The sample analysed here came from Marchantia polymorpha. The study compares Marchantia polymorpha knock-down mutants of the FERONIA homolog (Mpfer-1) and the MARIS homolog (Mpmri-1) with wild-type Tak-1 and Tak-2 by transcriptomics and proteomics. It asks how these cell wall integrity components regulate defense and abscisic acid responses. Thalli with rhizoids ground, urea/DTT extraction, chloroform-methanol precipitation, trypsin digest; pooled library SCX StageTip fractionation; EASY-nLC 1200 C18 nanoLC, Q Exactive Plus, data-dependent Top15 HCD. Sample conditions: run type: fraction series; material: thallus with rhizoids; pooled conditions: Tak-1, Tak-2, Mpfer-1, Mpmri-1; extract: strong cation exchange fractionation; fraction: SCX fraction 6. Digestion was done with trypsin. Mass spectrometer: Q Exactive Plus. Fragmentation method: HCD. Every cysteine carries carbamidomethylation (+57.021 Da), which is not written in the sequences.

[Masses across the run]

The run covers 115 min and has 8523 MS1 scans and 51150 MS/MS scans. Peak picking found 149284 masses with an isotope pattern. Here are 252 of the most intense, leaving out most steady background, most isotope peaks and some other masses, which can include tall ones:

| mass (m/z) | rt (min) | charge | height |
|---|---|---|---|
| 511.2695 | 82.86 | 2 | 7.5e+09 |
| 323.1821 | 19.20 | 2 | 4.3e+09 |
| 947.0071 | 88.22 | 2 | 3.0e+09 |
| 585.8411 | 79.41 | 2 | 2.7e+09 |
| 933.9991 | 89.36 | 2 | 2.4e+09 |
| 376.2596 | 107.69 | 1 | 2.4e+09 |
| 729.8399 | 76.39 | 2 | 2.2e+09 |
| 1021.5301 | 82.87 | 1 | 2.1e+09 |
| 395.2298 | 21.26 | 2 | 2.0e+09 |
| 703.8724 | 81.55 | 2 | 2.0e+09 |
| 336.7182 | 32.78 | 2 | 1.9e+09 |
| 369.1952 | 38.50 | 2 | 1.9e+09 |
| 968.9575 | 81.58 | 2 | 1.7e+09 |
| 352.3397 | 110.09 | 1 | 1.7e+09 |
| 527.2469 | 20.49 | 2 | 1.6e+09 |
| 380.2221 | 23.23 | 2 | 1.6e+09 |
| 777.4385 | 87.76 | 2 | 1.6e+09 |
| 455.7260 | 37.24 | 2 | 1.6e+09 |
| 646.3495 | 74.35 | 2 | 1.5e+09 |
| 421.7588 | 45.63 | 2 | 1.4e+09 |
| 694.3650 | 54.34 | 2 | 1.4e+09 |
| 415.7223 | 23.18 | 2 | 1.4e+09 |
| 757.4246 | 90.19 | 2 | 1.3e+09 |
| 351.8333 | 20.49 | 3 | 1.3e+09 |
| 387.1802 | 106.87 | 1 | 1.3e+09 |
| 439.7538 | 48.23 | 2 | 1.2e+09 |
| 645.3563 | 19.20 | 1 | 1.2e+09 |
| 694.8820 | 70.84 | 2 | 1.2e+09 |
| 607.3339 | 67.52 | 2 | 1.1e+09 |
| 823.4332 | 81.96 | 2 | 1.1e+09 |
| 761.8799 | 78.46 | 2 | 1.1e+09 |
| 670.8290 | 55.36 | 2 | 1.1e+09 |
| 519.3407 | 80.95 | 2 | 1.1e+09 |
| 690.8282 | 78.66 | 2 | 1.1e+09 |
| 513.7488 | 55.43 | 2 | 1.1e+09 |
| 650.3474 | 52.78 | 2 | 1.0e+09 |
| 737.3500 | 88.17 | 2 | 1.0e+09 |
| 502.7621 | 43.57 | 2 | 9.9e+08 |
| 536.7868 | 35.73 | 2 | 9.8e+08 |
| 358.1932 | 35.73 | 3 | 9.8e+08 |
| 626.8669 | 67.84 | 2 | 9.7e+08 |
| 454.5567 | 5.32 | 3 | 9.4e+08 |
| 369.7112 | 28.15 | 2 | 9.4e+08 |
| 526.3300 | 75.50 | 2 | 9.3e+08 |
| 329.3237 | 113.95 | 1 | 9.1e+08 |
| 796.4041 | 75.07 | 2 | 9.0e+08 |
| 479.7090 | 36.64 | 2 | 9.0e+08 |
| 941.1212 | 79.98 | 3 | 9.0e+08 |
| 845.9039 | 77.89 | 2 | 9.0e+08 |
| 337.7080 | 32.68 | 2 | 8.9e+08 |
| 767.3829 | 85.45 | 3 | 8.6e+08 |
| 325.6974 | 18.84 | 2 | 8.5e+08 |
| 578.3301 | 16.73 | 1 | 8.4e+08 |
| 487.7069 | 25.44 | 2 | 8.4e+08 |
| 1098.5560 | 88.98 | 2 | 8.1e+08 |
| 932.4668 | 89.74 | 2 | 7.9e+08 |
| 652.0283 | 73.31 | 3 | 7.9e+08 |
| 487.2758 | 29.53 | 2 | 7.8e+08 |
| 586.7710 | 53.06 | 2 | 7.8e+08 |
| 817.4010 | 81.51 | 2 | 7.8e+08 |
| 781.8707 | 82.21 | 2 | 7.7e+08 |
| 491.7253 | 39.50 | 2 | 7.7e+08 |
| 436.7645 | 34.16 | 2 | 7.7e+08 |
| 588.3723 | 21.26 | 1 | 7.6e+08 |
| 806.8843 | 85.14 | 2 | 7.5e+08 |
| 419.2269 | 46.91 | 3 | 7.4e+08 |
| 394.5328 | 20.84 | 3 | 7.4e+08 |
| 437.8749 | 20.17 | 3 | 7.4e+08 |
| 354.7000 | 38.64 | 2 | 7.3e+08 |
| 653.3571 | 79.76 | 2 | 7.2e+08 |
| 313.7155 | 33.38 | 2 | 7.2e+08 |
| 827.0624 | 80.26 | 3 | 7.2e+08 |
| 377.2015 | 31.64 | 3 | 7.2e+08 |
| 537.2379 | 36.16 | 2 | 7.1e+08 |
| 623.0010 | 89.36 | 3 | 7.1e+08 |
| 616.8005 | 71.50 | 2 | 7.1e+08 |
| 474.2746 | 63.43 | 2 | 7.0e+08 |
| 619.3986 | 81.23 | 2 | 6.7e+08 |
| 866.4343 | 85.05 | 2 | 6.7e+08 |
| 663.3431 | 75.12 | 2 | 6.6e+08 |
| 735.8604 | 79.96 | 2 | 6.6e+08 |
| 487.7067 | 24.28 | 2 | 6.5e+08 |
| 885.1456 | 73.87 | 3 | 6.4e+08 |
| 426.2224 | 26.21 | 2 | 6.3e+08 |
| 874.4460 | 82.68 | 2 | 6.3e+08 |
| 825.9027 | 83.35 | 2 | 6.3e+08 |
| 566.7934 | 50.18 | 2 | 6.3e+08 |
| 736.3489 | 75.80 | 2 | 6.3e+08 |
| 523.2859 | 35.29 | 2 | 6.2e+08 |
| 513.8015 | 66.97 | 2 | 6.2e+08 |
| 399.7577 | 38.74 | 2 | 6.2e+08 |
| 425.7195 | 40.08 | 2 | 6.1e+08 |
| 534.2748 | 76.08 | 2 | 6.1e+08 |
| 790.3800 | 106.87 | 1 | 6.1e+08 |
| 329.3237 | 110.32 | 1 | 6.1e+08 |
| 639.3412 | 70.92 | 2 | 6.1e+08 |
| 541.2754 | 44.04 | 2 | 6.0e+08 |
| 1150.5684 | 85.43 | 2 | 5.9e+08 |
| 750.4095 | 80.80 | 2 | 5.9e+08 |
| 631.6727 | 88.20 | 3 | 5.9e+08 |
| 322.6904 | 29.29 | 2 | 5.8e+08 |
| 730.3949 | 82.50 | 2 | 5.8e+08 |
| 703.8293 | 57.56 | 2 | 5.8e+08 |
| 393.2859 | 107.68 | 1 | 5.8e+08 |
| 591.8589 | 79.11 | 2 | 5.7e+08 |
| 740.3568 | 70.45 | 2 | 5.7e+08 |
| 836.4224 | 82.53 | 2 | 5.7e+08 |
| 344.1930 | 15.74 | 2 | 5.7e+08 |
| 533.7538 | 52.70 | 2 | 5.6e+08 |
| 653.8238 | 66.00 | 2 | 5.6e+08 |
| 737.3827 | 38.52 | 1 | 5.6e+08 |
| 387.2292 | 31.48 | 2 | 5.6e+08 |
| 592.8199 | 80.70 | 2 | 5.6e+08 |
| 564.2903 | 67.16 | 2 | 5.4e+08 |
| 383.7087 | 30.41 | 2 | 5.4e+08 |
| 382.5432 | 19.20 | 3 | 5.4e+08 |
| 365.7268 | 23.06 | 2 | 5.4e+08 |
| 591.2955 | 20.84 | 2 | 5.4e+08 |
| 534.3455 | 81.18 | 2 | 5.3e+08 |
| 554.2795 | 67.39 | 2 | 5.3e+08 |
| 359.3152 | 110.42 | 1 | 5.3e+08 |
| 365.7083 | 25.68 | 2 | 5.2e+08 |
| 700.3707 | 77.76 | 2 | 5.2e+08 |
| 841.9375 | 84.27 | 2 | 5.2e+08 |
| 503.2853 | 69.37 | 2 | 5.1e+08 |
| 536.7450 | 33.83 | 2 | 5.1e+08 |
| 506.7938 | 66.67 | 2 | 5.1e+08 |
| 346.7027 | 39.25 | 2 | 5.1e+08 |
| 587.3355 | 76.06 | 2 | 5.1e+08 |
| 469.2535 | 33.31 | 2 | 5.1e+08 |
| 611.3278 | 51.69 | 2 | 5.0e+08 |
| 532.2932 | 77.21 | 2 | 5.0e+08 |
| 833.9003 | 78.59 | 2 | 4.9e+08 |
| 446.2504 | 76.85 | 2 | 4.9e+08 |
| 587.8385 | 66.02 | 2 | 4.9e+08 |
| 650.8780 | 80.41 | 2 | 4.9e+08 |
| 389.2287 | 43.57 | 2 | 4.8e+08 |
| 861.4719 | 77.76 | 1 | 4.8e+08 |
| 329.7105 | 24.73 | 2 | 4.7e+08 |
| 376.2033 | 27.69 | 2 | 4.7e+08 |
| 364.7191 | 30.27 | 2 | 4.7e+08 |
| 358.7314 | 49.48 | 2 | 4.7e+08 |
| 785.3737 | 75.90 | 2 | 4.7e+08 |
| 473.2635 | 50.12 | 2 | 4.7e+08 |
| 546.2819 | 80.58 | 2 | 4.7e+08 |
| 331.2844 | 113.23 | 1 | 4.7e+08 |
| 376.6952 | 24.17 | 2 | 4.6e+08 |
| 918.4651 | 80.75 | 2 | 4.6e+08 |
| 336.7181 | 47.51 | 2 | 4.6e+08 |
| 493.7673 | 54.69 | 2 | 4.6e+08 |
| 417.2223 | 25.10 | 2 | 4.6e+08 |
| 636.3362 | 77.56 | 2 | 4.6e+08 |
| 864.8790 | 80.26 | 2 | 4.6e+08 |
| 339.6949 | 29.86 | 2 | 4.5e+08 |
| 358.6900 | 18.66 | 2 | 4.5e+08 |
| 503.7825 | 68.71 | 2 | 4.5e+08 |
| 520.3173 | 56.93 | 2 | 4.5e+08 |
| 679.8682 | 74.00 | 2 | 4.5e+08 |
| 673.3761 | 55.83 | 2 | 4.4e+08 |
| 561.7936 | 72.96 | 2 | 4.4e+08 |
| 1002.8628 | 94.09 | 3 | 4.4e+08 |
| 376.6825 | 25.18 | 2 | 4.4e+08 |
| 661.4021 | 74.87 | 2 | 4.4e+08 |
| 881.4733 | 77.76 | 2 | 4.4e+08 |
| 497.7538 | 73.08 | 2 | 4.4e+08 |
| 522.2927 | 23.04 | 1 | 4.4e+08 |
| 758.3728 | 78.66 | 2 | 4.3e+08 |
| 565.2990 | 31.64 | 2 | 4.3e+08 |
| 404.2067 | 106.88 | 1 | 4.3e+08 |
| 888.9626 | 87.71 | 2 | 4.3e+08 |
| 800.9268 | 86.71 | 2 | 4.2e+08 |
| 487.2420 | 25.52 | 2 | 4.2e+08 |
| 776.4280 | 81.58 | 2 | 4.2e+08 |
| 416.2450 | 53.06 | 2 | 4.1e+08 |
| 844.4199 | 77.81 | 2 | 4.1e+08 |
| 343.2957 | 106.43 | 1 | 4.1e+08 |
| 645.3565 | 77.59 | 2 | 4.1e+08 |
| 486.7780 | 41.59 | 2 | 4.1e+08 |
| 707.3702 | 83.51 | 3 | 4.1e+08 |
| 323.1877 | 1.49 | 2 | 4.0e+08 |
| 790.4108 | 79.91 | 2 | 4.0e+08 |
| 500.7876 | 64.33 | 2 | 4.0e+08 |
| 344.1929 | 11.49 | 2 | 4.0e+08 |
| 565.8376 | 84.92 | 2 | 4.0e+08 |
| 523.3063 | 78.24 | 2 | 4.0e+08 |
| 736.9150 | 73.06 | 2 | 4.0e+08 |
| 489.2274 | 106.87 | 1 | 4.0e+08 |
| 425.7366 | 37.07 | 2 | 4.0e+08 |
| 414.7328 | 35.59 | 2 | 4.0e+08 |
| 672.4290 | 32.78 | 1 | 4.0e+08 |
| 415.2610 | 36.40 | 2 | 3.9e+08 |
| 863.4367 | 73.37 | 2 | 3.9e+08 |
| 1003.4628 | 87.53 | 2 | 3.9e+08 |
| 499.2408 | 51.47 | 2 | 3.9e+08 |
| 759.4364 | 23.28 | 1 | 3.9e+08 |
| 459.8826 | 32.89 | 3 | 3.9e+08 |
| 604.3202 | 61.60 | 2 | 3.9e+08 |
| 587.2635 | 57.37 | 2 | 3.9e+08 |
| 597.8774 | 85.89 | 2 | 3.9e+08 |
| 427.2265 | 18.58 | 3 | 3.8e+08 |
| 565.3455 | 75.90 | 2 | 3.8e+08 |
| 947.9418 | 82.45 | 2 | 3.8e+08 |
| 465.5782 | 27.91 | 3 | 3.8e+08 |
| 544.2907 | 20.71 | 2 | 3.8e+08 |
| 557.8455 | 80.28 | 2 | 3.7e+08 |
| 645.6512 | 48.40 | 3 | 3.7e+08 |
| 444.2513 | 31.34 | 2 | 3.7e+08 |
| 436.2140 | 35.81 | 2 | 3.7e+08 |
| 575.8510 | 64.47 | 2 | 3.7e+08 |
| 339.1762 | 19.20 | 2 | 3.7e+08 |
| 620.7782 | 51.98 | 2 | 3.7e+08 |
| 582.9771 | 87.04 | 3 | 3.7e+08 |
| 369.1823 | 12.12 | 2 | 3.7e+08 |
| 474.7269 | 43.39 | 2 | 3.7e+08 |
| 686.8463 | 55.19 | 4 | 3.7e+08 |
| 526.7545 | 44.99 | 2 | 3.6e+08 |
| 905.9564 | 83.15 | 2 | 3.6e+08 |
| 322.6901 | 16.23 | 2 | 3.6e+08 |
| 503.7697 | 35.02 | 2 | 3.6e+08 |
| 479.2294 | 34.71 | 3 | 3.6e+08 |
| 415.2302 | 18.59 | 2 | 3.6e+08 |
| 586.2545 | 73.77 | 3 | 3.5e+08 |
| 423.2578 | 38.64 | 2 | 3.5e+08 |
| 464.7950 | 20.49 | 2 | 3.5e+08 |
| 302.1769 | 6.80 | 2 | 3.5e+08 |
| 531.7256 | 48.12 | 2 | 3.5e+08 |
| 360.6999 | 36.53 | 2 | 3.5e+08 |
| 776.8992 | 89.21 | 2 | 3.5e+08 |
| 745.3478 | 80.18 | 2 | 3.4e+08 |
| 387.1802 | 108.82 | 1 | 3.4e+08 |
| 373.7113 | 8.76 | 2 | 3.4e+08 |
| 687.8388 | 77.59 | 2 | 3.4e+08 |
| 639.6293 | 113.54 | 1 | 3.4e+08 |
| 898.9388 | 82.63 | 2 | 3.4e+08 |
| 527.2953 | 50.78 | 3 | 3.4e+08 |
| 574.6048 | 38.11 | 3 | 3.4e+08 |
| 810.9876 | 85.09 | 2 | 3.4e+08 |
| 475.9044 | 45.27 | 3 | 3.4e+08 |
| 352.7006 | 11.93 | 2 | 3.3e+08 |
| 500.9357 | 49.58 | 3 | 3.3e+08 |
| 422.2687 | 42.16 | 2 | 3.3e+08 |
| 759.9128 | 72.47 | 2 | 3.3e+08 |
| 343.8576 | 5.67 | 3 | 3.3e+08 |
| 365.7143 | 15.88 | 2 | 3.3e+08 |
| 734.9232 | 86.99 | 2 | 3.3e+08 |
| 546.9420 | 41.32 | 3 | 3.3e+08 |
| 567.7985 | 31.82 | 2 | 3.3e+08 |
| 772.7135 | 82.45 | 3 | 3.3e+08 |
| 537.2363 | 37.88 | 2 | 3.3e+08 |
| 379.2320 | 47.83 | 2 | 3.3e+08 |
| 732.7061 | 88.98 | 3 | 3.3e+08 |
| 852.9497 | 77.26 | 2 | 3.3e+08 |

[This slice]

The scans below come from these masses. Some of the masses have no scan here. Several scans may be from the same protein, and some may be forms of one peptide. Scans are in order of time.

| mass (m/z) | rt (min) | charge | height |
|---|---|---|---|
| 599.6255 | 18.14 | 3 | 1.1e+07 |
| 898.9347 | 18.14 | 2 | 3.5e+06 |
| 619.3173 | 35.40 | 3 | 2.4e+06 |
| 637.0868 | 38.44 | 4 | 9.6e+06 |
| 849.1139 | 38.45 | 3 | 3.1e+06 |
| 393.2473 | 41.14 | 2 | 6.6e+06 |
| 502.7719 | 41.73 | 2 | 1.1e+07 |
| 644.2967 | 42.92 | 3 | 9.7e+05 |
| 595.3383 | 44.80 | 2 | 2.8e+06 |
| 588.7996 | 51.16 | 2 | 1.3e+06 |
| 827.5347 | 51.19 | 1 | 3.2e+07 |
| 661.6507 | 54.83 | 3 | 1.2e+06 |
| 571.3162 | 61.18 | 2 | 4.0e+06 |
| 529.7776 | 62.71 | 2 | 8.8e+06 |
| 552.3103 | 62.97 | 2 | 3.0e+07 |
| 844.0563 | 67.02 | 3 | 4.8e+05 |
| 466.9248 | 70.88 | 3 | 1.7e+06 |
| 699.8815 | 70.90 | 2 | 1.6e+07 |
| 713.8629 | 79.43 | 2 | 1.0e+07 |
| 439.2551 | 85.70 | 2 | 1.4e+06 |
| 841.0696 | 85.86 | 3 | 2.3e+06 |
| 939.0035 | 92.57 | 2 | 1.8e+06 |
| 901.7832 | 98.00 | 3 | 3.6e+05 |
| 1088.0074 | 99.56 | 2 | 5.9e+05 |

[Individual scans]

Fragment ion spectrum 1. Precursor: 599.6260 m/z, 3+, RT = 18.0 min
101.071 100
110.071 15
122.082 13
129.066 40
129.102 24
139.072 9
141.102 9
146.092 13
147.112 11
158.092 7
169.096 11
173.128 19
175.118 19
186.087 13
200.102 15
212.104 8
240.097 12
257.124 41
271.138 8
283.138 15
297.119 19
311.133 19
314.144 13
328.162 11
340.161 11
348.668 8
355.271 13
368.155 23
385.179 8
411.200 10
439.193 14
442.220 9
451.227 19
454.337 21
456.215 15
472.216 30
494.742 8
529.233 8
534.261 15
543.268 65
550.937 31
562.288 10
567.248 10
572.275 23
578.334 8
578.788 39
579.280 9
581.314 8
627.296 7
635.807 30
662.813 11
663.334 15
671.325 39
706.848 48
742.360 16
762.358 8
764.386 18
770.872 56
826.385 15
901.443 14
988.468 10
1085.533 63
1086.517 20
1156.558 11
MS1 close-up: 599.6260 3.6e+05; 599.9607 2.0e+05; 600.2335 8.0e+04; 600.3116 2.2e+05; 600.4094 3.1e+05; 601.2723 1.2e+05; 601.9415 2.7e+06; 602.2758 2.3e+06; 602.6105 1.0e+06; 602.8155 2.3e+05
Hits:
- GAQGAAANAPSHTTASGATR 99%
From: Signal recognition particle subunit SRP72 (Mp_3g01460, A0AAF6AWB6)
Marked peaks: {"a2": 101.071, "imm. H": 110.071, "b2": 129.066, "int(AP-CO)": 141.102, "y1-NH3": 158.092, "int(AP)": 169.096, "y1": 175.118, "int(QG)": 186.087, "int(AQ)": 200.102, "b3-NH3": 240.097, "b3": 257.124, "int(GAAA)": 271.138, "int(NAP)": 283.138, "b4-NH3": 297.119, "b4": 314.144, "int(AQGA)": 328.162, "int(HTT)": 340.161, "b5-NH3": 368.155, "b5": 385.179, "int(HTTA)": 411.200, "b6-NH3": 439.193, "y9-H2O++": 442.220, "y9++": 451.227, "b6": 456.215, "y10++": 494.742, "y11-H2O++": 534.261, "y11++": 543.268, "y6": 562.288, "y12++": 578.788, "y13-NH3++": 627.296, "y13++": 635.807, "y14-NH3++": 662.813, "y7": 663.334, "y14++": 671.325, "y15++": 706.848, "y16++": 742.360, "y17-NH3++": 762.358, "y8": 764.386, "y17++": 770.872, "y18-NH3++": 826.385, "y9": 901.443, "y10": 988.468, "y11": 1085.533, "y12": 1156.558}

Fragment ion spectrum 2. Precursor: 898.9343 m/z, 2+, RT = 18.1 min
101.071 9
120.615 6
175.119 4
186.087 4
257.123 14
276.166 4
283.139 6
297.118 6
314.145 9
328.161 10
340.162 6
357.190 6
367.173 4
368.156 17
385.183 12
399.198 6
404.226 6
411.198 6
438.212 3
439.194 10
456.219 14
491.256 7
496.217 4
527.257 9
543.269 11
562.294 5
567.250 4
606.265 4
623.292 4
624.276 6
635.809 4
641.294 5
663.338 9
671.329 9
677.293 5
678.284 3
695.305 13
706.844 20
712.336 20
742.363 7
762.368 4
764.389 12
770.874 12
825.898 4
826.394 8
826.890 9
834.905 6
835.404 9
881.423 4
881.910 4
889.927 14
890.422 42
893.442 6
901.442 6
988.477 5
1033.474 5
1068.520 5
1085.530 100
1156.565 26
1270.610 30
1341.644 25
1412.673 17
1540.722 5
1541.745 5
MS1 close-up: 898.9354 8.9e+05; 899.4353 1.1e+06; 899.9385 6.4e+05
The same neutral mass as scan 1, in a different charge state and at about the same time. Shared peaks include scan 1's y11, y11++, y12, y13++, y14++, y15++, y16++ and y17++.
Hits:
- GAQGAAANAPSHTTASGATR 99%
From: Signal recognition particle subunit SRP72 (Mp_3g01460, A0AAF6AWB6)
Marked peaks: {"a2": 101.071, "y1": 175.119, "int(QG)": 186.087, "b3": 257.123, "y2": 276.166, "int(NAP)": 283.139, "b4-NH3": 297.118, "b4": 314.145, "int(AQGA)": 328.161, "int(HTT)": 340.162, "a5": 357.190, "b5-H2O": 367.173, "b5-NH3": 368.156, "b5": 385.183, "y4": 404.226, "int(HTTA)": 411.198, "b6-H2O": 438.212, "b6-NH3": 439.194, "b6": 456.219, "y5": 491.256, "b7": 527.257, "y11++": 543.269, "y6": 562.294, "b8-H2O": 623.292, "b8-NH3": 624.276, "y13++": 635.809, "b8": 641.294, "y7": 663.338, "y14++": 671.329, "b9-NH3": 695.305, "y15++": 706.844, "b9": 712.336, "y16++": 742.363, "y17-NH3++": 762.368, "y8": 764.389, "y17++": 770.874, "y18-H2O++": 825.898, "y18-NH3++": 826.394, "y18-NH3++ iso1": 826.890, "y18++": 834.905, "y18++ iso1": 835.404, "precursor-H2O++": 889.927, "precursor-NH3++": 890.422, "y9": 901.442, "y10": 988.477, "b12": 1033.474, "y11": 1085.530, "y12": 1156.565, "y13": 1270.610, "y14": 1341.644, "y15": 1412.673}

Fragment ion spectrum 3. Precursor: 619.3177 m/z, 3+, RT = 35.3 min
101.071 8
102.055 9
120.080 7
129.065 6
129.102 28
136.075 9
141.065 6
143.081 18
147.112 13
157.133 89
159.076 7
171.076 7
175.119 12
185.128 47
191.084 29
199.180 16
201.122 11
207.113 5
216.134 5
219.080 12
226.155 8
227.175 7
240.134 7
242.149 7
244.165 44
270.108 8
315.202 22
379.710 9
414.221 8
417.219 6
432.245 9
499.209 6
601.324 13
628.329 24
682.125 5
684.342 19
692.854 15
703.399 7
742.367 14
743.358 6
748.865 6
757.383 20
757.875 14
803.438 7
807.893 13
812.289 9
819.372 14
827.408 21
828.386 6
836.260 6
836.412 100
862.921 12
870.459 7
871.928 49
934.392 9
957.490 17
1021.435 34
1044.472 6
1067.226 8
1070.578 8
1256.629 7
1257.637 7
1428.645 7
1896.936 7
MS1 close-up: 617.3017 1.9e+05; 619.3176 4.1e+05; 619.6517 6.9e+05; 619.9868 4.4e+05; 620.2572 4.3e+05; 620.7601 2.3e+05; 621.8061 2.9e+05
Hits:
- LAGTEQGELSKNPSEAPK 99%
From: XS domain-containing protein (AXG93_4368s1930, A0A176VZC0)
Marked peaks: {"imm. Q": 101.071, "imm. E": 102.055, "int(AG)": 129.065, "y1-H2O": 129.102, "int(GT-H2O)": 141.065, "y1": 147.112, "a2": 157.133, "int(GT)": 159.076, "b2": 185.128, "int(LS)": 201.122, "int(SK)": 216.134, "y2-H2O": 226.155, "b3": 242.149, "y2": 244.165, "y3": 315.202, "y6": 628.329, "y13-NH3++": 684.342, "y13++": 692.854, "y7": 742.367, "y14-NH3++": 748.865, "y14++": 757.383, "y15++": 807.893, "y16-H2O++": 827.408, "y16++": 836.412, "y17-H2O++": 862.921, "y8": 870.459, "y17++": 871.928, "y9": 957.490, "y10": 1070.578, "y12": 1256.629, "y12 iso1": 1257.637}
Probable second peptide in the scan: SMSDSEWQNR [z=2] - y1 175.119, b2 219.080, y3 417.219, y6 819.372, y7 934.392, y8 1021.435

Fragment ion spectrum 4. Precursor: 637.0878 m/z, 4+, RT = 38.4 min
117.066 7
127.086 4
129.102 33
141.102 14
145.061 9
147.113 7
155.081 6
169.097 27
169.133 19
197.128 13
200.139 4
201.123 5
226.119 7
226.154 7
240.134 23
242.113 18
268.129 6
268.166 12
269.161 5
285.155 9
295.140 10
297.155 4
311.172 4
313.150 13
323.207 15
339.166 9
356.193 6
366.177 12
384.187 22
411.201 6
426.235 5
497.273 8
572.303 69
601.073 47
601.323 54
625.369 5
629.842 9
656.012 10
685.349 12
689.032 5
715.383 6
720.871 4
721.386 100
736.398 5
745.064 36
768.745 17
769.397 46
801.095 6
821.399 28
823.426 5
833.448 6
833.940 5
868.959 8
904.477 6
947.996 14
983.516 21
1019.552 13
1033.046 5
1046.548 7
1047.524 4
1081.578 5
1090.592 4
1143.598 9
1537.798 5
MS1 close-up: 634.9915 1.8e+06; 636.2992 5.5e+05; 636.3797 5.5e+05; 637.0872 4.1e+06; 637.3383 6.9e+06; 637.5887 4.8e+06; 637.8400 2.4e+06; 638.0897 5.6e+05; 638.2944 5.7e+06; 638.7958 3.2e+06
Hits:
- SGPAAPVASAAKPAPEPPKPTSSSSQK 99%
From: Signal recognition particle subunit SRP72 (Mp_3g01460, A0AAF6AWB6)
Marked peaks: {"a2": 117.066, "int(GP-CO)": 127.086, "y1-H2O": 129.102, "int(PA-CO)": 141.102, "b2": 145.061, "y1": 147.113, "int(GP)": 155.081, "int(PA)": 169.097, "int(PV-CO)": 169.133, "int(PV)": 197.128, "int(AK)": 200.139, "int(GPA)": 226.119, "int(KP)": 226.154, "int(PAA)": 240.134, "b3": 242.113, "int(APV)": 268.166, "a4": 285.155, "b4-H2O": 295.140, "int(GPAA)": 297.155, "b4": 313.150, "int(PPK)": 323.207, "a5": 356.193, "b5-H2O": 366.177, "b5": 384.187, "y8++": 411.201, "int(PVASA)": 426.235, "int(PVASAA)": 497.273, "y11++": 572.303, "y25++++": 601.073, "y25++++ iso1": 601.323, "y20+++": 656.012, "y13++": 685.349, "y21+++": 689.032, "y14++": 720.871, "y22+++": 721.386, "y23+++": 745.064, "y24+++": 768.745, "y15++": 769.397, "y25+++": 801.095, "y8": 821.399, "y16++": 833.448, "y17++": 868.959, "y18++": 904.477, "y19++": 947.996, "y20++": 983.516, "y21++": 1033.046, "y10": 1046.548, "y22++": 1081.578, "y11": 1143.598}

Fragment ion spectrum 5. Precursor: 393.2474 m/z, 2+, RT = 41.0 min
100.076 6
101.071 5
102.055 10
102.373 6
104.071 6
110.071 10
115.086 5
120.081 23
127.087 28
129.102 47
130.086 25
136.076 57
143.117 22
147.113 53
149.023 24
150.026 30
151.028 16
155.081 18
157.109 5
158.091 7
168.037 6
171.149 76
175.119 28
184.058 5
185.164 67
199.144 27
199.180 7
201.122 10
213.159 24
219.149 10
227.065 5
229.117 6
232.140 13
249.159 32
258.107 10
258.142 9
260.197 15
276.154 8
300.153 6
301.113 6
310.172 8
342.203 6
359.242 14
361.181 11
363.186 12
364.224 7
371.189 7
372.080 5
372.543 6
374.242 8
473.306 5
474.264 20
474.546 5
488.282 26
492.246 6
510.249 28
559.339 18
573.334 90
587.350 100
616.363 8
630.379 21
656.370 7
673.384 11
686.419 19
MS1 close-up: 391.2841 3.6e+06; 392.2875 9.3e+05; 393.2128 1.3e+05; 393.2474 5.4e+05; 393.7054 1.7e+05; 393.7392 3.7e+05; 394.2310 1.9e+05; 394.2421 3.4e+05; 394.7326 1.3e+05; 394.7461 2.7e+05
Hits:
- VIVLEGR 95%
From: SWIRM domain-containing protein (AXG93_496s1150, A0A176VPI6)
Marked peaks: {"imm. E": 102.055, "y1-H2O": 157.109, "y1-NH3": 158.091, "y1": 175.119, "a2": 185.164, "b2": 213.159, "y2": 232.140, "int(LEG)": 300.153, "int(VLE)": 342.203, "y3": 361.181, "y4": 474.264, "y5": 573.334, "y6": 686.419}

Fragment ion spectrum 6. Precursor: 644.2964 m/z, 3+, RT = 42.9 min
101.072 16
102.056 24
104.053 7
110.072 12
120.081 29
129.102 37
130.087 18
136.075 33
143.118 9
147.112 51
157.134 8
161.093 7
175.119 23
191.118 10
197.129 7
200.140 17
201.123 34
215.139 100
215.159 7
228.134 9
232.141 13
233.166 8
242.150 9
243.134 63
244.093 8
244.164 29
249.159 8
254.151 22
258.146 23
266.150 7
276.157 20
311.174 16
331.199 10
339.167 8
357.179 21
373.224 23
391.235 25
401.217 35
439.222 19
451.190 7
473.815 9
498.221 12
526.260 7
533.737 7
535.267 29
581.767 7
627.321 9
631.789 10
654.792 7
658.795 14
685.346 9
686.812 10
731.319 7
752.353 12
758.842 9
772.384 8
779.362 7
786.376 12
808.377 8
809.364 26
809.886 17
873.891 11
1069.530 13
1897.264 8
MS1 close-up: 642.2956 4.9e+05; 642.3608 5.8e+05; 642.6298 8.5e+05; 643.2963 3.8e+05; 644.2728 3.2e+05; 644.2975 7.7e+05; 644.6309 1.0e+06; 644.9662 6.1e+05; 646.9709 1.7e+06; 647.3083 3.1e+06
Hits: unknown

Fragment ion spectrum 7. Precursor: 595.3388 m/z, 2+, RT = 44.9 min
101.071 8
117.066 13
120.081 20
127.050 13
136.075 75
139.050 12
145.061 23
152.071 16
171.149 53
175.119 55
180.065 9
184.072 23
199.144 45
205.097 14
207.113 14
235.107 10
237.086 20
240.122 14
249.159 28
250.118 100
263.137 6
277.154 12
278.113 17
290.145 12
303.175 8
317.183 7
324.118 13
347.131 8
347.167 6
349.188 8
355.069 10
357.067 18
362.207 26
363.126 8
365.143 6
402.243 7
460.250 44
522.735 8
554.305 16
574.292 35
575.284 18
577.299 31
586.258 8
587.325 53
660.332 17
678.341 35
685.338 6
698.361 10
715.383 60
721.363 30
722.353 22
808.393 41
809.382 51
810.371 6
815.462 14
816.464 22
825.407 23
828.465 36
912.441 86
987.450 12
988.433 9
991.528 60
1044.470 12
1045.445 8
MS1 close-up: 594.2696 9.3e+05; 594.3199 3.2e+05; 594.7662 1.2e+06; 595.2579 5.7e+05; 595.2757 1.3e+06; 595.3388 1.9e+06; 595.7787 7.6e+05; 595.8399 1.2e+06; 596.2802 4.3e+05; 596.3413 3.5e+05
Hits:
- VVYLQGQVQR 99%
From: XS domain-containing protein (AXG93_4368s1930, A0A176VZC0)
Marked peaks: {"imm. Q": 101.071, "imm. Y": 136.075, "a2": 171.149, "y1": 175.119, "b2": 199.144, "y2": 303.175, "b3": 362.207, "y3": 402.243, "y5": 587.325, "y6-NH3": 698.361, "y6": 715.383, "y7": 828.465, "y8": 991.528}

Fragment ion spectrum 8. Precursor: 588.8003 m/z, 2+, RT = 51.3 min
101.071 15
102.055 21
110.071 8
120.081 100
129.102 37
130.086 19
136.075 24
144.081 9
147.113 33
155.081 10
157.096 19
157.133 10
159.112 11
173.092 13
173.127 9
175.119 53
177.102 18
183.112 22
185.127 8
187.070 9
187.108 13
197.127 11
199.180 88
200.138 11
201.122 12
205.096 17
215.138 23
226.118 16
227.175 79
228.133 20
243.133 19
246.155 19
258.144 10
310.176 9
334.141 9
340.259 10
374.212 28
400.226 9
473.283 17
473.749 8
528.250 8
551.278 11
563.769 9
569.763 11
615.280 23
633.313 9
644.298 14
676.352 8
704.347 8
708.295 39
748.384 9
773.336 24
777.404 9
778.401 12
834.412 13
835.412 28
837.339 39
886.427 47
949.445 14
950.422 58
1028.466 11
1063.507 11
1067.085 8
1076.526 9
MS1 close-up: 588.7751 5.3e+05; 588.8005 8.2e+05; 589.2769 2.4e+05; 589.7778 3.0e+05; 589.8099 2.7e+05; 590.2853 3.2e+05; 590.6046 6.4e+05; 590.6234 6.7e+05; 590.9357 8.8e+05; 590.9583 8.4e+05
Hits:
- ILLEEDAAM[Oxidation]R 80%
- anything else 20%
From: Histone deacetylase domain-containing protein (AXG93_1971s1060, A0A176WHP1), if the peptide is right
Marked peaks: {"imm. E": 102.055, "y1": 175.119, "a2": 199.180, "b2": 227.175, "b3": 340.259, "y6-CH4SO": 644.298, "y6": 708.295, "y7-CH4SO": 773.336, "y7": 837.339, "y8-CH4SO": 886.427, "y8": 950.422, "y9": 1063.507}

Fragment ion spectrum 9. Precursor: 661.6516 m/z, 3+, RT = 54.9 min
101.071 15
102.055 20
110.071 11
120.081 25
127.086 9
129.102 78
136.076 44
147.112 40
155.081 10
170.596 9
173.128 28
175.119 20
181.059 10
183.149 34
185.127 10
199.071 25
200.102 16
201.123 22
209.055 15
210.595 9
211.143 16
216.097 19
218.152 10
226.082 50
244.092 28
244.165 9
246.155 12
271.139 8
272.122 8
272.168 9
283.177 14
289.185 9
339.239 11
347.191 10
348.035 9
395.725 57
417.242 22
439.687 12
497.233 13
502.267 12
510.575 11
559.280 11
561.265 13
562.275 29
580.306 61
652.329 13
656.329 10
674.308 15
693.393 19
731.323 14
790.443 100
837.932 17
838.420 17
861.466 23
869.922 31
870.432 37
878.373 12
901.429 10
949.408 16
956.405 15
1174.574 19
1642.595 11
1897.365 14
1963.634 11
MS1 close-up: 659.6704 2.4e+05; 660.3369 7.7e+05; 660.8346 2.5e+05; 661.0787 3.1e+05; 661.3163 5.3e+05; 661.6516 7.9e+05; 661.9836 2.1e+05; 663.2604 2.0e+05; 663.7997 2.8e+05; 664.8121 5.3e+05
Hits:
- ENPGKFEDGM[Oxidation]APIYGAAAK isolated at M+1 90%
From: sphinganine-1-phosphate aldolase (AXG93_1847s1160, A0A176VI99)
Marked peaks: {"a1": 102.055, "imm. F": 120.081, "int(PG-CO)": 127.086, "y1-H2O": 129.102, "imm. Y": 136.076, "y1": 147.112, "int(PG)": 155.081, "int(PI-CO)": 183.149, "int(GAA)": 200.102, "y2-NH3": 201.123, "int(PI)": 211.143, "a2": 216.097, "y2": 218.152, "b2-H2O": 226.082, "b2": 244.092, "int(GAAA)": 271.139, "int(PGK)": 283.177, "y3": 289.185, "y8++": 395.725, "y5": 417.242, "int(PIYGA)": 502.267, "y6": 580.306, "int(PGKFED)": 674.308, "y7": 693.393, "y8": 790.443, "y17++": 869.922, "b9-H2O": 956.405}

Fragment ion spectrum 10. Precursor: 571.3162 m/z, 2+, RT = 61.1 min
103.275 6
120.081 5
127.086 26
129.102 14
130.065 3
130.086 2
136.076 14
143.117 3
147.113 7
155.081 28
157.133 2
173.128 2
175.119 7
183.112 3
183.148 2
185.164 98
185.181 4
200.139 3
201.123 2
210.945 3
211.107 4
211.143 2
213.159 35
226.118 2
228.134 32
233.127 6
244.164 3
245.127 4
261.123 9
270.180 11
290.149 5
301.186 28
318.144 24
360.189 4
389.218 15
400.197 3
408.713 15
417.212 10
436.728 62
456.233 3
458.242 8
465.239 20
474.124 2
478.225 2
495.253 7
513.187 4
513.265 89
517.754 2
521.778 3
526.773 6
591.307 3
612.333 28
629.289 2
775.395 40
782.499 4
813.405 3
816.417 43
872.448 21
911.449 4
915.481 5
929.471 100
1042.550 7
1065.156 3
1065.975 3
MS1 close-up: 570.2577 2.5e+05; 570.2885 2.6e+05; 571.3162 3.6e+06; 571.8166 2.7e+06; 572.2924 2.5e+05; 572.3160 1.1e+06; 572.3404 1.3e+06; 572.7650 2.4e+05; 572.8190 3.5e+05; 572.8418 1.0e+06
Hits:
- VLGPYVPDGPK 99%
From: Large ribosomal subunit protein bL21m (AXG93_3410s1090, A0A176W7F7)
Marked peaks: {"int(GP-CO)": 127.086, "y1-H2O": 129.102, "y1-NH3": 130.086, "imm. Y": 136.076, "y1": 147.113, "int(GP)": 155.081, "a2": 185.164, "b2": 213.159, "int(PY-CO)": 233.127, "y2": 244.164, "int(PY)": 261.123, "b3": 270.180, "y3": 301.186, "int(GPY)": 318.144, "int(PYV)": 360.189, "int(GPYV)": 417.212, "y8++": 436.728, "y9-H2O++": 456.233, "y9++": 465.239, "y5-H2O": 495.253, "y5": 513.265, "y10++": 521.778, "y6": 612.333, "int(PYVPDG)": 629.289, "y7": 775.395, "y8": 872.448, "y9": 929.471, "y10": 1042.550}
Probable second peptide in the scan: LNVPQLTSDR [z=2] - y1 175.119, b2 228.134, y4 478.225, y5 591.307, y7 816.417, y8 915.481

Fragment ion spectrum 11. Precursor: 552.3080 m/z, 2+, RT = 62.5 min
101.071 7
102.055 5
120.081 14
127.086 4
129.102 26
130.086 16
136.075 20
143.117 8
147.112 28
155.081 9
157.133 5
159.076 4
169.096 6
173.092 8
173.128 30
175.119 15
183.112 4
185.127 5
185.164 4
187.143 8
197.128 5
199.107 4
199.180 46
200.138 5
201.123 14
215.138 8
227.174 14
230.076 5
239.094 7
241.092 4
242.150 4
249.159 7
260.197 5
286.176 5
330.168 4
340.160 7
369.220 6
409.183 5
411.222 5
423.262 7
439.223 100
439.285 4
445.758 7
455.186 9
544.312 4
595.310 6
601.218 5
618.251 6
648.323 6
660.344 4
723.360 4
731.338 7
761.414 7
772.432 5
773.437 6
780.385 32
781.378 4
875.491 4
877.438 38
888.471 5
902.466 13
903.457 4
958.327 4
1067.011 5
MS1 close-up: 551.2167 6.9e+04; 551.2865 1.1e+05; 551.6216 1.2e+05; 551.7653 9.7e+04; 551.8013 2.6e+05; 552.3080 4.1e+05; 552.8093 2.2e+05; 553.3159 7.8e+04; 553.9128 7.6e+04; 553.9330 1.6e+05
Hits:
- LIPGANDYIK 95%
From: sphinganine-1-phosphate aldolase (AXG93_1847s1160, A0A176VI99)
Marked peaks: {"int(PG-CO)": 127.086, "y1-H2O": 129.102, "y1-NH3": 130.086, "imm. Y": 136.075, "y1": 147.112, "int(PG)": 155.081, "a2": 199.180, "b2": 227.174, "int(ND)": 230.076, "y2": 260.197, "int(PGAN)": 340.160, "y3": 423.262, "y8++": 439.223, "int(PGAND)": 455.186, "int(PGANDY)": 618.251, "y6": 723.360, "y7": 780.385, "y8": 877.438}

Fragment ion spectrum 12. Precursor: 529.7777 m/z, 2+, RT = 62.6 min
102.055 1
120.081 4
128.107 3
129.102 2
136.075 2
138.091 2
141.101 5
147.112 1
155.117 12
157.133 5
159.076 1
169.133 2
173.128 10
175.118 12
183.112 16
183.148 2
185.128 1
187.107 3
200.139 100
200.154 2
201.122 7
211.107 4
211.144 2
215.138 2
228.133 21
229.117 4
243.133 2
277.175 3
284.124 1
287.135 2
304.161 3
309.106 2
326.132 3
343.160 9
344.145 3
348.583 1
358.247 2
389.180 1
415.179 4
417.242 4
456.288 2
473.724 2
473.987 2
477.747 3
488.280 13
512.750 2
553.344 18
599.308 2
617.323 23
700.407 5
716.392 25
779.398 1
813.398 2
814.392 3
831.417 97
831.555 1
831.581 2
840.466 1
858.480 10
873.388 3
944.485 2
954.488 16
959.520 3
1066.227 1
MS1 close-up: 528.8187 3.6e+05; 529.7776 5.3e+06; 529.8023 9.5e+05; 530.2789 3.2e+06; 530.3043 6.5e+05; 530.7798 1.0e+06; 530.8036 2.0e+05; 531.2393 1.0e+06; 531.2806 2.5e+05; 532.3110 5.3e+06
Hits:
- NIDVEALER 99%
From: Signal recognition particle subunit SRP72 (Mp_3g01460, A0AAF6AWB6)
Marked peaks: {"imm. E": 102.055, "int(AL-CO)": 157.133, "y1": 175.118, "int(AL)": 185.128, "a2": 200.139, "int(ID-CO)": 201.122, "b2-NH3": 211.107, "int(LE-CO)": 215.138, "b2": 228.133, "int(ID)": 229.117, "int(LE)": 243.133, "y2-NH3": 287.135, "y2": 304.161, "b3-NH3": 326.132, "b3": 343.160, "int(DVE)": 344.145, "int(DVEA)": 415.179, "y3": 417.242, "y4": 488.280, "y5-H2O": 599.308, "y5": 617.323, "y6": 716.392, "y7-NH3": 814.392, "y7": 831.417}

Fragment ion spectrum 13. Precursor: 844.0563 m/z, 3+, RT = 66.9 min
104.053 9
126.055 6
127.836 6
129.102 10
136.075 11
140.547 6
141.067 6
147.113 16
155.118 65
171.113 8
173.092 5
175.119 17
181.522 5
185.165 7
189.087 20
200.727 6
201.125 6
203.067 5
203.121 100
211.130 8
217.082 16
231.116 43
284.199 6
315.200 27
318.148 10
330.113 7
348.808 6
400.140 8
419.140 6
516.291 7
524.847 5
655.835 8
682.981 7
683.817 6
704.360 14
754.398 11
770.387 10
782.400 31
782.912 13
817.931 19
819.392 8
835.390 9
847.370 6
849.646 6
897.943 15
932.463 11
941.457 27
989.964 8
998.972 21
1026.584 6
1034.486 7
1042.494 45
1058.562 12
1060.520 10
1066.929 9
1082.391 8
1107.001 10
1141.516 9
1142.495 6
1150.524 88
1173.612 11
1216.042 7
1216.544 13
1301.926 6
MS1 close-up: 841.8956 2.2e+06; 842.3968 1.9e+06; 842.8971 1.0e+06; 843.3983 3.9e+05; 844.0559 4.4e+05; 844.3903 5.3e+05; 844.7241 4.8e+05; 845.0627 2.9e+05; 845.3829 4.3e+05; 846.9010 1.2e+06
Hits:
- VMSESDSCAGPVHLQLDTSNSPAK 99%
From: XS domain-containing protein (AXG93_4368s1930, A0A176VZC0)
Marked peaks: {"imm. M": 104.053, "y1-H2O": 129.102, "y1": 147.113, "int(TS)": 189.087, "y2-NH3": 201.125, "int(SD)": 203.067, "a2": 203.121, "int(SE)": 217.082, "b2": 231.116, "y3": 315.200, "b3": 318.148, "int(SESD)": 419.140, "y12++": 655.835, "y7": 704.360, "y15++": 782.400, "y16++": 817.931, "y8": 819.392, "y17++": 897.943, "y9": 932.463, "y18++": 941.457, "y19-H2O++": 989.964, "y19++": 998.972, "y20++": 1042.494, "y10": 1060.520, "y21++": 1107.001, "y22-H2O++": 1141.516, "y22++": 1150.524, "y11": 1173.612, "y23++": 1216.042, "y23++ iso1": 1216.544}

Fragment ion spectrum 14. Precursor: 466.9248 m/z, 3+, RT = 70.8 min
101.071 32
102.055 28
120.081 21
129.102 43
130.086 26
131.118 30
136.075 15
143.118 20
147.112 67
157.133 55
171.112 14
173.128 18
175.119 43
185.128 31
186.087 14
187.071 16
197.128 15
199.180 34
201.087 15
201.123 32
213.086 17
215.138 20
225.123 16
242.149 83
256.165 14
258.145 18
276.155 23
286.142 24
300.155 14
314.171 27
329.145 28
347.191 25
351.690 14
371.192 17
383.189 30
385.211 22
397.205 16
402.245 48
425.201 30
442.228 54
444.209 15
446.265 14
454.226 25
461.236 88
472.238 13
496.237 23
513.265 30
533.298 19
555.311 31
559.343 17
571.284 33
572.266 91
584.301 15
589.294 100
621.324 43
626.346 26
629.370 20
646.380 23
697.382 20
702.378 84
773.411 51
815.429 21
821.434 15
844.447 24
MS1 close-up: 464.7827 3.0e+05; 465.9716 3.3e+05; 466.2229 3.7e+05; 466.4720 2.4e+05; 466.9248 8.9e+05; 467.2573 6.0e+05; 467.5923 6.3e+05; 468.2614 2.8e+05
Hits:
- LQEALAALQNAEK 99%
From: Signal recognition particle subunit SRP72 (Mp_3g01460, A0AAF6AWB6)
Marked peaks: {"imm. Q": 101.071, "imm. E": 102.055, "y1-H2O": 129.102, "y1-NH3": 130.086, "y1": 147.112, "int(AL-CO)": 157.133, "int(AL)": 185.128, "int(NA)": 186.087, "int(EA)": 201.087, "b2-NH3": 225.123, "b2": 242.149, "int(ALA)": 256.165, "y2-H2O": 258.145, "y2": 276.155, "y5-H2O++": 286.142, "int(EAL)": 314.171, "int(QEA)": 329.145, "y3": 347.191, "y6++": 351.690, "b3": 371.192, "b4-NH3": 425.201, "b4": 442.228, "y4-NH3": 444.209, "y4": 461.236, "b5": 555.311, "y5-H2O": 571.284, "y5-NH3": 572.266, "y5": 589.294, "b6": 626.346, "b7": 697.382, "y6": 702.378, "y7": 773.411, "y8": 844.447}

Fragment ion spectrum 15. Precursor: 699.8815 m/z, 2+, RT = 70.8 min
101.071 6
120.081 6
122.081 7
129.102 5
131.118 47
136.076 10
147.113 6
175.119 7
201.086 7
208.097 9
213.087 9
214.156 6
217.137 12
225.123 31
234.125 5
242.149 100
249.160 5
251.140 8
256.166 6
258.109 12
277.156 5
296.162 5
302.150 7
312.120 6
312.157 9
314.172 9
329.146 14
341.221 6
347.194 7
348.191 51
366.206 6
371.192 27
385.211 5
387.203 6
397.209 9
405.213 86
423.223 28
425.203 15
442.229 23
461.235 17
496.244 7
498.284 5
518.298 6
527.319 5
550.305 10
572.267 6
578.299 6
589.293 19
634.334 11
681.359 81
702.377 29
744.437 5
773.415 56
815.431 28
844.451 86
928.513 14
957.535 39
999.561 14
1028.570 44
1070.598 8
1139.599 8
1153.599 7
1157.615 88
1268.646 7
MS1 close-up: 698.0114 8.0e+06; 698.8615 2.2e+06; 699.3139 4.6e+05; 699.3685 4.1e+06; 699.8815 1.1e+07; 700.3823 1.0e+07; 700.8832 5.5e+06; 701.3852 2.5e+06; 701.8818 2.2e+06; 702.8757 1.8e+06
Same neutral mass as scan 14, at another charge and at about the same time. The peaks in common include that scan's b4, y1, y3, y4, y5, y6, y7 and y8.
Hits:
- LQEALAALQNAEK 99%
From: Signal recognition particle subunit SRP72 (Mp_3g01460, A0AAF6AWB6)
Marked peaks: {"imm. Q": 101.071, "y1-H2O": 129.102, "y1": 147.113, "int(EA)": 201.086, "a2": 214.156, "b2-NH3": 225.123, "b2": 242.149, "int(ALA)": 256.166, "int(QE)": 258.109, "int(EAL-H2O)": 296.162, "int(EAL)": 314.172, "int(QEA)": 329.146, "y3": 347.194, "b3": 371.192, "b4-NH3": 425.203, "b4": 442.229, "y4": 461.235, "y5-NH3": 572.267, "y5": 589.293, "y12-H2O++": 634.334, "y6": 702.377, "y7": 773.415, "y8": 844.451, "y9": 957.535, "y10": 1028.570, "y11-H2O": 1139.599, "y11": 1157.615, "y12-NH3": 1268.646}

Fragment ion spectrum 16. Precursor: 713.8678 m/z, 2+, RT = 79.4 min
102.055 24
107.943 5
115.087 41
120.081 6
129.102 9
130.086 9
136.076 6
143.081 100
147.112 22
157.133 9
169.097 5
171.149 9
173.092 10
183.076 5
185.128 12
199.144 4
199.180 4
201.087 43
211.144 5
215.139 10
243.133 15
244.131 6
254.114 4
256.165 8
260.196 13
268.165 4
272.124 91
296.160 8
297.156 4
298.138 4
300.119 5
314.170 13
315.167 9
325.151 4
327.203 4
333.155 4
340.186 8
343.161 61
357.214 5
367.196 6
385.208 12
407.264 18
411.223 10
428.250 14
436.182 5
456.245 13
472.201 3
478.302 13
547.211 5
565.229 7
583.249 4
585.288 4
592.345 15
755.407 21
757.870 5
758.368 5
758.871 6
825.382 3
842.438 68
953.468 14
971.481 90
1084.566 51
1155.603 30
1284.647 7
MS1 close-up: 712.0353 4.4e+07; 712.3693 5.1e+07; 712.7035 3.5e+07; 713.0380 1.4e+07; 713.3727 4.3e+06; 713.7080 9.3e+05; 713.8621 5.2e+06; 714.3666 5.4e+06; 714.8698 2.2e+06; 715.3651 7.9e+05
Hits:
- AAEALESYNAFLK 99%
From: Signal recognition particle subunit SRP72 (Mp_3g01460, A0AAF6AWB6)
Marked peaks: {"imm. E": 102.055, "a2": 115.087, "imm. F": 120.081, "y1-H2O": 129.102, "y1-NH3": 130.086, "imm. Y": 136.076, "b2": 143.081, "y1": 147.112, "int(AL-CO)": 157.133, "int(AE-CO)": 173.092, "int(AE-H2O)": 183.076, "int(AL)": 185.128, "int(AE)": 201.087, "int(LE-CO)": 215.139, "int(LE)": 243.133, "a3": 244.131, "b3-H2O": 254.114, "y2": 260.196, "b3": 272.124, "int(EAL-H2O)": 296.160, "int(EAL)": 314.170, "a4": 315.167, "b4-H2O": 325.151, "int(NAF)": 333.155, "b4": 343.161, "int(AEAL)": 385.208, "y3": 407.264, "a5": 428.250, "int(SYNA)": 436.182, "b5": 456.245, "y4": 478.302, "b6": 585.288, "y5": 592.345, "y6": 755.407, "y7": 842.438, "y8-H2O": 953.468, "y8": 971.481, "y9": 1084.566, "y10": 1155.603, "y11": 1284.647}

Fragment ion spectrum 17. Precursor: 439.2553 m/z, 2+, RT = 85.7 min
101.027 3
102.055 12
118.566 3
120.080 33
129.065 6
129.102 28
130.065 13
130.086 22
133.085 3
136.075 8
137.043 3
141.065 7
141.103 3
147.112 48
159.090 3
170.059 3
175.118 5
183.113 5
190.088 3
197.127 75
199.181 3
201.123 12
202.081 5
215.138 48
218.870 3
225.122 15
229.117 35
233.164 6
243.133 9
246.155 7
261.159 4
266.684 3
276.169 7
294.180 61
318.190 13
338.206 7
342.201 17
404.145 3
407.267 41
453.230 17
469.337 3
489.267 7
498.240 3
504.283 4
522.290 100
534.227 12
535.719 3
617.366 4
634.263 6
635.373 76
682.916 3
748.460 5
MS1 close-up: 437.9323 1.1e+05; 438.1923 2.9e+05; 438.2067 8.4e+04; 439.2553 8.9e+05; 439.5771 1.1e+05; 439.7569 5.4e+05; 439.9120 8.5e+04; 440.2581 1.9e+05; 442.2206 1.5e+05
Hits:
- ELLDLFK 99%
From: XS domain-containing protein (AXG93_4368s1930, A0A176VZC0)
Marked peaks: {"a1": 102.055, "imm. F": 120.080, "y1-H2O": 129.102, "y1-NH3": 130.086, "y1": 147.112, "int(LD-CO)": 201.123, "a2": 215.138, "b2-H2O": 225.122, "int(LD)": 229.117, "int(LF-CO)": 233.164, "b2": 243.133, "int(LF)": 261.159, "y2-H2O": 276.169, "y2": 294.180, "y5++": 318.190, "b3-H2O": 338.206, "int(LLD)": 342.201, "y3": 407.267, "b4-H2O": 453.230, "int(LDLF)": 489.267, "y4-H2O": 504.283, "y4": 522.290, "y5-H2O": 617.366, "y5": 635.373, "y6": 748.460}

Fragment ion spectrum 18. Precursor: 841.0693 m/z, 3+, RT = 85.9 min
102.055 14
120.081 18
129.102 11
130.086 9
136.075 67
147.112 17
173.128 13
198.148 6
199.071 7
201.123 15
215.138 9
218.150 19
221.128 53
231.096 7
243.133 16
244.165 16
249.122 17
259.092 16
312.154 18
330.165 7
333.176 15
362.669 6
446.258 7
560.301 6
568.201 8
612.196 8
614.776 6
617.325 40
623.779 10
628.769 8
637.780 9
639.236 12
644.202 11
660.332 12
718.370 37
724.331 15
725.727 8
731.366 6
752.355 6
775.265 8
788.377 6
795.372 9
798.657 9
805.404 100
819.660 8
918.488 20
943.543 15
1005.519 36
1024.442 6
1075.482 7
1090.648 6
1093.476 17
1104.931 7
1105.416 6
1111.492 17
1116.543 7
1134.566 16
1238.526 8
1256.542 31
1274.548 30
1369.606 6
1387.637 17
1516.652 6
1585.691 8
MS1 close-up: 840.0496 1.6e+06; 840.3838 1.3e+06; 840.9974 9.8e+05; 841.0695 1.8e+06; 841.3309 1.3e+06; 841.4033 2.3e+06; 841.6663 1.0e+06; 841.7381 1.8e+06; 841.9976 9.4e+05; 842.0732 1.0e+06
Hits:
- EELSLAHDESYLESLSTGNLDAK 99%
From: Histone deacetylase domain-containing protein (AXG93_1971s1060, A0A176WHP1)
Marked peaks: {"a1": 102.055, "y1-H2O": 129.102, "y1-NH3": 130.086, "imm. Y": 136.075, "y1": 147.112, "y2-NH3": 201.123, "int(EL-CO)": 215.138, "y2": 218.150, "a2": 231.096, "int(EL)": 243.133, "b2": 259.092, "int(ELS-H2O)": 312.154, "int(ELS)": 330.165, "y3": 333.176, "y4": 446.258, "y5": 560.301, "y6": 617.325, "b11-H2O++": 628.769, "b11++": 637.780, "y7": 718.370, "y8-NH3": 788.377, "y8": 805.404, "y9": 918.488, "y10": 1005.519, "b10-H2O": 1093.476, "b10": 1111.492, "y11-H2O": 1116.543, "y11": 1134.566, "b11-H2O": 1256.542, "b11": 1274.548, "b12": 1387.637, "b14-H2O": 1585.691}

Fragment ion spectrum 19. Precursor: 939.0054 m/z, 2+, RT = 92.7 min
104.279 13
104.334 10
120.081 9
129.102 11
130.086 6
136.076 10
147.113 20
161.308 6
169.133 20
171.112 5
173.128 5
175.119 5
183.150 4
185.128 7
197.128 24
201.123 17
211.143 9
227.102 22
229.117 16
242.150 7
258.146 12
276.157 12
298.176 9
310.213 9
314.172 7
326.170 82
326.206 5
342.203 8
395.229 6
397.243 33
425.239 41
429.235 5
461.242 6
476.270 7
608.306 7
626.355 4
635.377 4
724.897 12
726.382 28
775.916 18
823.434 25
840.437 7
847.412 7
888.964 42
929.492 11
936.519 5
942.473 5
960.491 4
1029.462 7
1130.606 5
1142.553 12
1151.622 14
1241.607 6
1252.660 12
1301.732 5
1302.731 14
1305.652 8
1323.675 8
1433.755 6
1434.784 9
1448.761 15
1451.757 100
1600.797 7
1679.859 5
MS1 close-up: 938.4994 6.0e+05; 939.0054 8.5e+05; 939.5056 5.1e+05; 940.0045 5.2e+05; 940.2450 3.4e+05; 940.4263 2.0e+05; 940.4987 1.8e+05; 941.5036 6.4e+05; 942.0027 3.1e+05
Hits:
- DILSPVTGSAIPMTVTFK 99%
From: Uncharacterized protein (AXG93_2508s1120, A0A176WDJ4)
Marked peaks: {"imm. F": 120.081, "y1-H2O": 129.102, "y1-NH3": 130.086, "y1": 147.113, "a2": 201.123, "b2": 229.117, "int(VTG)": 258.146, "int(LSP)": 298.176, "b3": 342.203, "y3": 395.229, "int(LSPV)": 397.243, "b4": 429.235, "y14++": 724.897, "y6": 726.382, "y7": 823.434, "y8": 936.519, "b12": 1151.622, "y12": 1252.660, "y14": 1448.761}

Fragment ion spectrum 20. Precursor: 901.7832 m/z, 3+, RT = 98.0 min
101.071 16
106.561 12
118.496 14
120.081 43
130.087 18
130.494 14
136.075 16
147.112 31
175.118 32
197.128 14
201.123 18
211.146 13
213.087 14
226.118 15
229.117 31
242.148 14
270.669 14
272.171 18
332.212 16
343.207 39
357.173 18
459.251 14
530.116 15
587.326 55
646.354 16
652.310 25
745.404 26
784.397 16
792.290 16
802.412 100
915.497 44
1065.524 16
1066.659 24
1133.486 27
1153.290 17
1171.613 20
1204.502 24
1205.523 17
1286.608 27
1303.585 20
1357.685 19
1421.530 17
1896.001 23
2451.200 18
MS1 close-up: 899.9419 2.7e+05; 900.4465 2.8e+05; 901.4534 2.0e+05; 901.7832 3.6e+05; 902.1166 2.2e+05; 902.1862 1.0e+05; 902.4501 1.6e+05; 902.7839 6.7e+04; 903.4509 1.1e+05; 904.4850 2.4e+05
Hits:
- APTYDEDLLDAVIDQQLGGTPFPAR isolated at M+1 90%
From: SWIRM domain-containing protein (AXG93_496s1150, A0A176VPI6)
Marked peaks: {"imm. Q": 101.071, "imm. F": 120.081, "imm. Y": 136.075, "y1": 175.118, "int(DL-CO)": 201.123, "int(DL)": 229.117, "a3": 242.148, "y3": 343.207, "int(IDQ)": 357.173, "y5": 587.326, "y7": 745.404, "y8-H2O": 784.397, "b7": 792.290, "y8": 802.412, "y9": 915.497, "b10": 1133.486, "y11": 1171.613, "b12": 1303.585}

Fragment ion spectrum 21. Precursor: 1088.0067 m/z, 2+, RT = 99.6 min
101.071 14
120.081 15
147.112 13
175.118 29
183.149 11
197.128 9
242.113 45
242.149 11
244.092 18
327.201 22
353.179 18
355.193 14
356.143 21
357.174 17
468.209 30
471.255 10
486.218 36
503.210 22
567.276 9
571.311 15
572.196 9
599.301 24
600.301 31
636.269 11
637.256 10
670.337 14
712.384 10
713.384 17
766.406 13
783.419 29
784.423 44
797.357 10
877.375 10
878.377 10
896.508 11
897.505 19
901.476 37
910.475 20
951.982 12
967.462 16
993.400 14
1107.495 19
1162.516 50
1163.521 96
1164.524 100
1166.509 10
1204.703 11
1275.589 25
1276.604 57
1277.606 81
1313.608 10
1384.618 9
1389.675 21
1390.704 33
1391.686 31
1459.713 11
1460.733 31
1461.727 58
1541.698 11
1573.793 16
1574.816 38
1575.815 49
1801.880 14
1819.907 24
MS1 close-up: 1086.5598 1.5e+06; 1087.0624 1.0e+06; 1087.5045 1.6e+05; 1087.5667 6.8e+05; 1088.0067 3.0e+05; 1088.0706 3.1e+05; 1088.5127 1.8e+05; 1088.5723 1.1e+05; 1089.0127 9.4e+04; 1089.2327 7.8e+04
Hits: not identified

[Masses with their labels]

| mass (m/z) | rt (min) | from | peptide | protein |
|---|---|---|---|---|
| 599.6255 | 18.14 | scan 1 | GAQGAAANAPSHTTASGATR | Signal recognition particle subunit SRP72 (A0AAF6AWB6) |
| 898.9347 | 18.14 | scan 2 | GAQGAAANAPSHTTASGATR | Signal recognition particle subunit SRP72 (A0AAF6AWB6) |
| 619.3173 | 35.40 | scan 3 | LAGTEQGELSKNPSEAPK | XS domain-containing protein (A0A176VZC0) |
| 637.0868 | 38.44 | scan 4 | SGPAAPVASAAKPAPEPPKPTSSSSQK | Signal recognition particle subunit SRP72 (A0AAF6AWB6) |
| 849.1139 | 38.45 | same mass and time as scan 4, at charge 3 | SGPAAPVASAAKPAPEPPKPTSSSSQK | Signal recognition particle subunit SRP72 (A0AAF6AWB6) |
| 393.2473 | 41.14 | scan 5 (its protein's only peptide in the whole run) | VIVLEGR | SWIRM domain-containing protein (A0A176VPI6) (rests on one peptide) |
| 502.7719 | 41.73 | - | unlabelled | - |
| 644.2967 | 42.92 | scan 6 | unlabelled | - |
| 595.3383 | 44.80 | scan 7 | VVYLQGQVQR | XS domain-containing protein (A0A176VZC0) |
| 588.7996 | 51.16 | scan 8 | ILLEEDAAM[Oxidation]R (uncertain) | Histone deacetylase domain-containing protein (A0A176WHP1), if the peptide is right |
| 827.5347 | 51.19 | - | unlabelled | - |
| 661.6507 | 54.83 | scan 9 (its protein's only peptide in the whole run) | ENPGKFEDGM[Oxidation]APIYGAAAK isolated at M+1 | sphinganine-1-phosphate aldolase (A0A176VI99) (rests on one peptide) |
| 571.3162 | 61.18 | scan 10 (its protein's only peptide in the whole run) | VLGPYVPDGPK | Large ribosomal subunit protein bL21m (A0A176W7F7) (rests on one peptide) |
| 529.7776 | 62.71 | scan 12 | NIDVEALER | Signal recognition particle subunit SRP72 (A0AAF6AWB6) |
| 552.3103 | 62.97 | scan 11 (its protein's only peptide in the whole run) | LIPGANDYIK | sphinganine-1-phosphate aldolase (A0A176VI99) (rests on one peptide) |
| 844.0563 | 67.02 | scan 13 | VMSESDSCAGPVHLQLDTSNSPAK | XS domain-containing protein (A0A176VZC0) |
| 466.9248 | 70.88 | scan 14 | LQEALAALQNAEK | Signal recognition particle subunit SRP72 (A0AAF6AWB6) |
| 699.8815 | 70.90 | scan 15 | LQEALAALQNAEK | Signal recognition particle subunit SRP72 (A0AAF6AWB6) |
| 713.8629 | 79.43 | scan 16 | AAEALESYNAFLK | Signal recognition particle subunit SRP72 (A0AAF6AWB6) |
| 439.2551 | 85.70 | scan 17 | ELLDLFK | XS domain-containing protein (A0A176VZC0) |
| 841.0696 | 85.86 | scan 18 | EELSLAHDESYLESLSTGNLDAK | Histone deacetylase domain-containing protein (A0A176WHP1) |
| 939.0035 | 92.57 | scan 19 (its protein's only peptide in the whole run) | DILSPVTGSAIPMTVTFK | Uncharacterized protein (A0A176WDJ4) (rests on one peptide) |
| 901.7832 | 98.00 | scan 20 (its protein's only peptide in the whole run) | APTYDEDLLDAVIDQQLGGTPFPAR isolated at M+1 | SWIRM domain-containing protein (A0A176VPI6) (rests on one peptide) |
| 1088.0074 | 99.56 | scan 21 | unlabelled | - |

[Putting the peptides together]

- Scans 1, 2, 4, 12, 14, 15 and 16: 5 peptides of Signal recognition particle subunit SRP72 (Mp_3g01460, A0AAF6AWB6). These scans cover residues 132-144, 281-293, 567-575 and 657-703 of its 710 residues.
- Scans 3, 7, 13 and 17: 4 peptides of XS domain-containing protein (AXG93_4368s1930, A0A176VZC0). These scans cover residues 24-41, 148-171, 697-703 and 818-827 of its 1013 residues.
- Scans 5 and 20: 2 peptides of SWIRM domain-containing protein (AXG93_496s1150, A0A176VPI6). These scans cover residues 71-95 and 239-245 of its 777 residues.
- Scans 9 and 11: 2 peptides of sphinganine-1-phosphate aldolase (AXG93_1847s1160, A0A176VI99). These scans cover residues 84-93 and 545-563 of its 582 residues.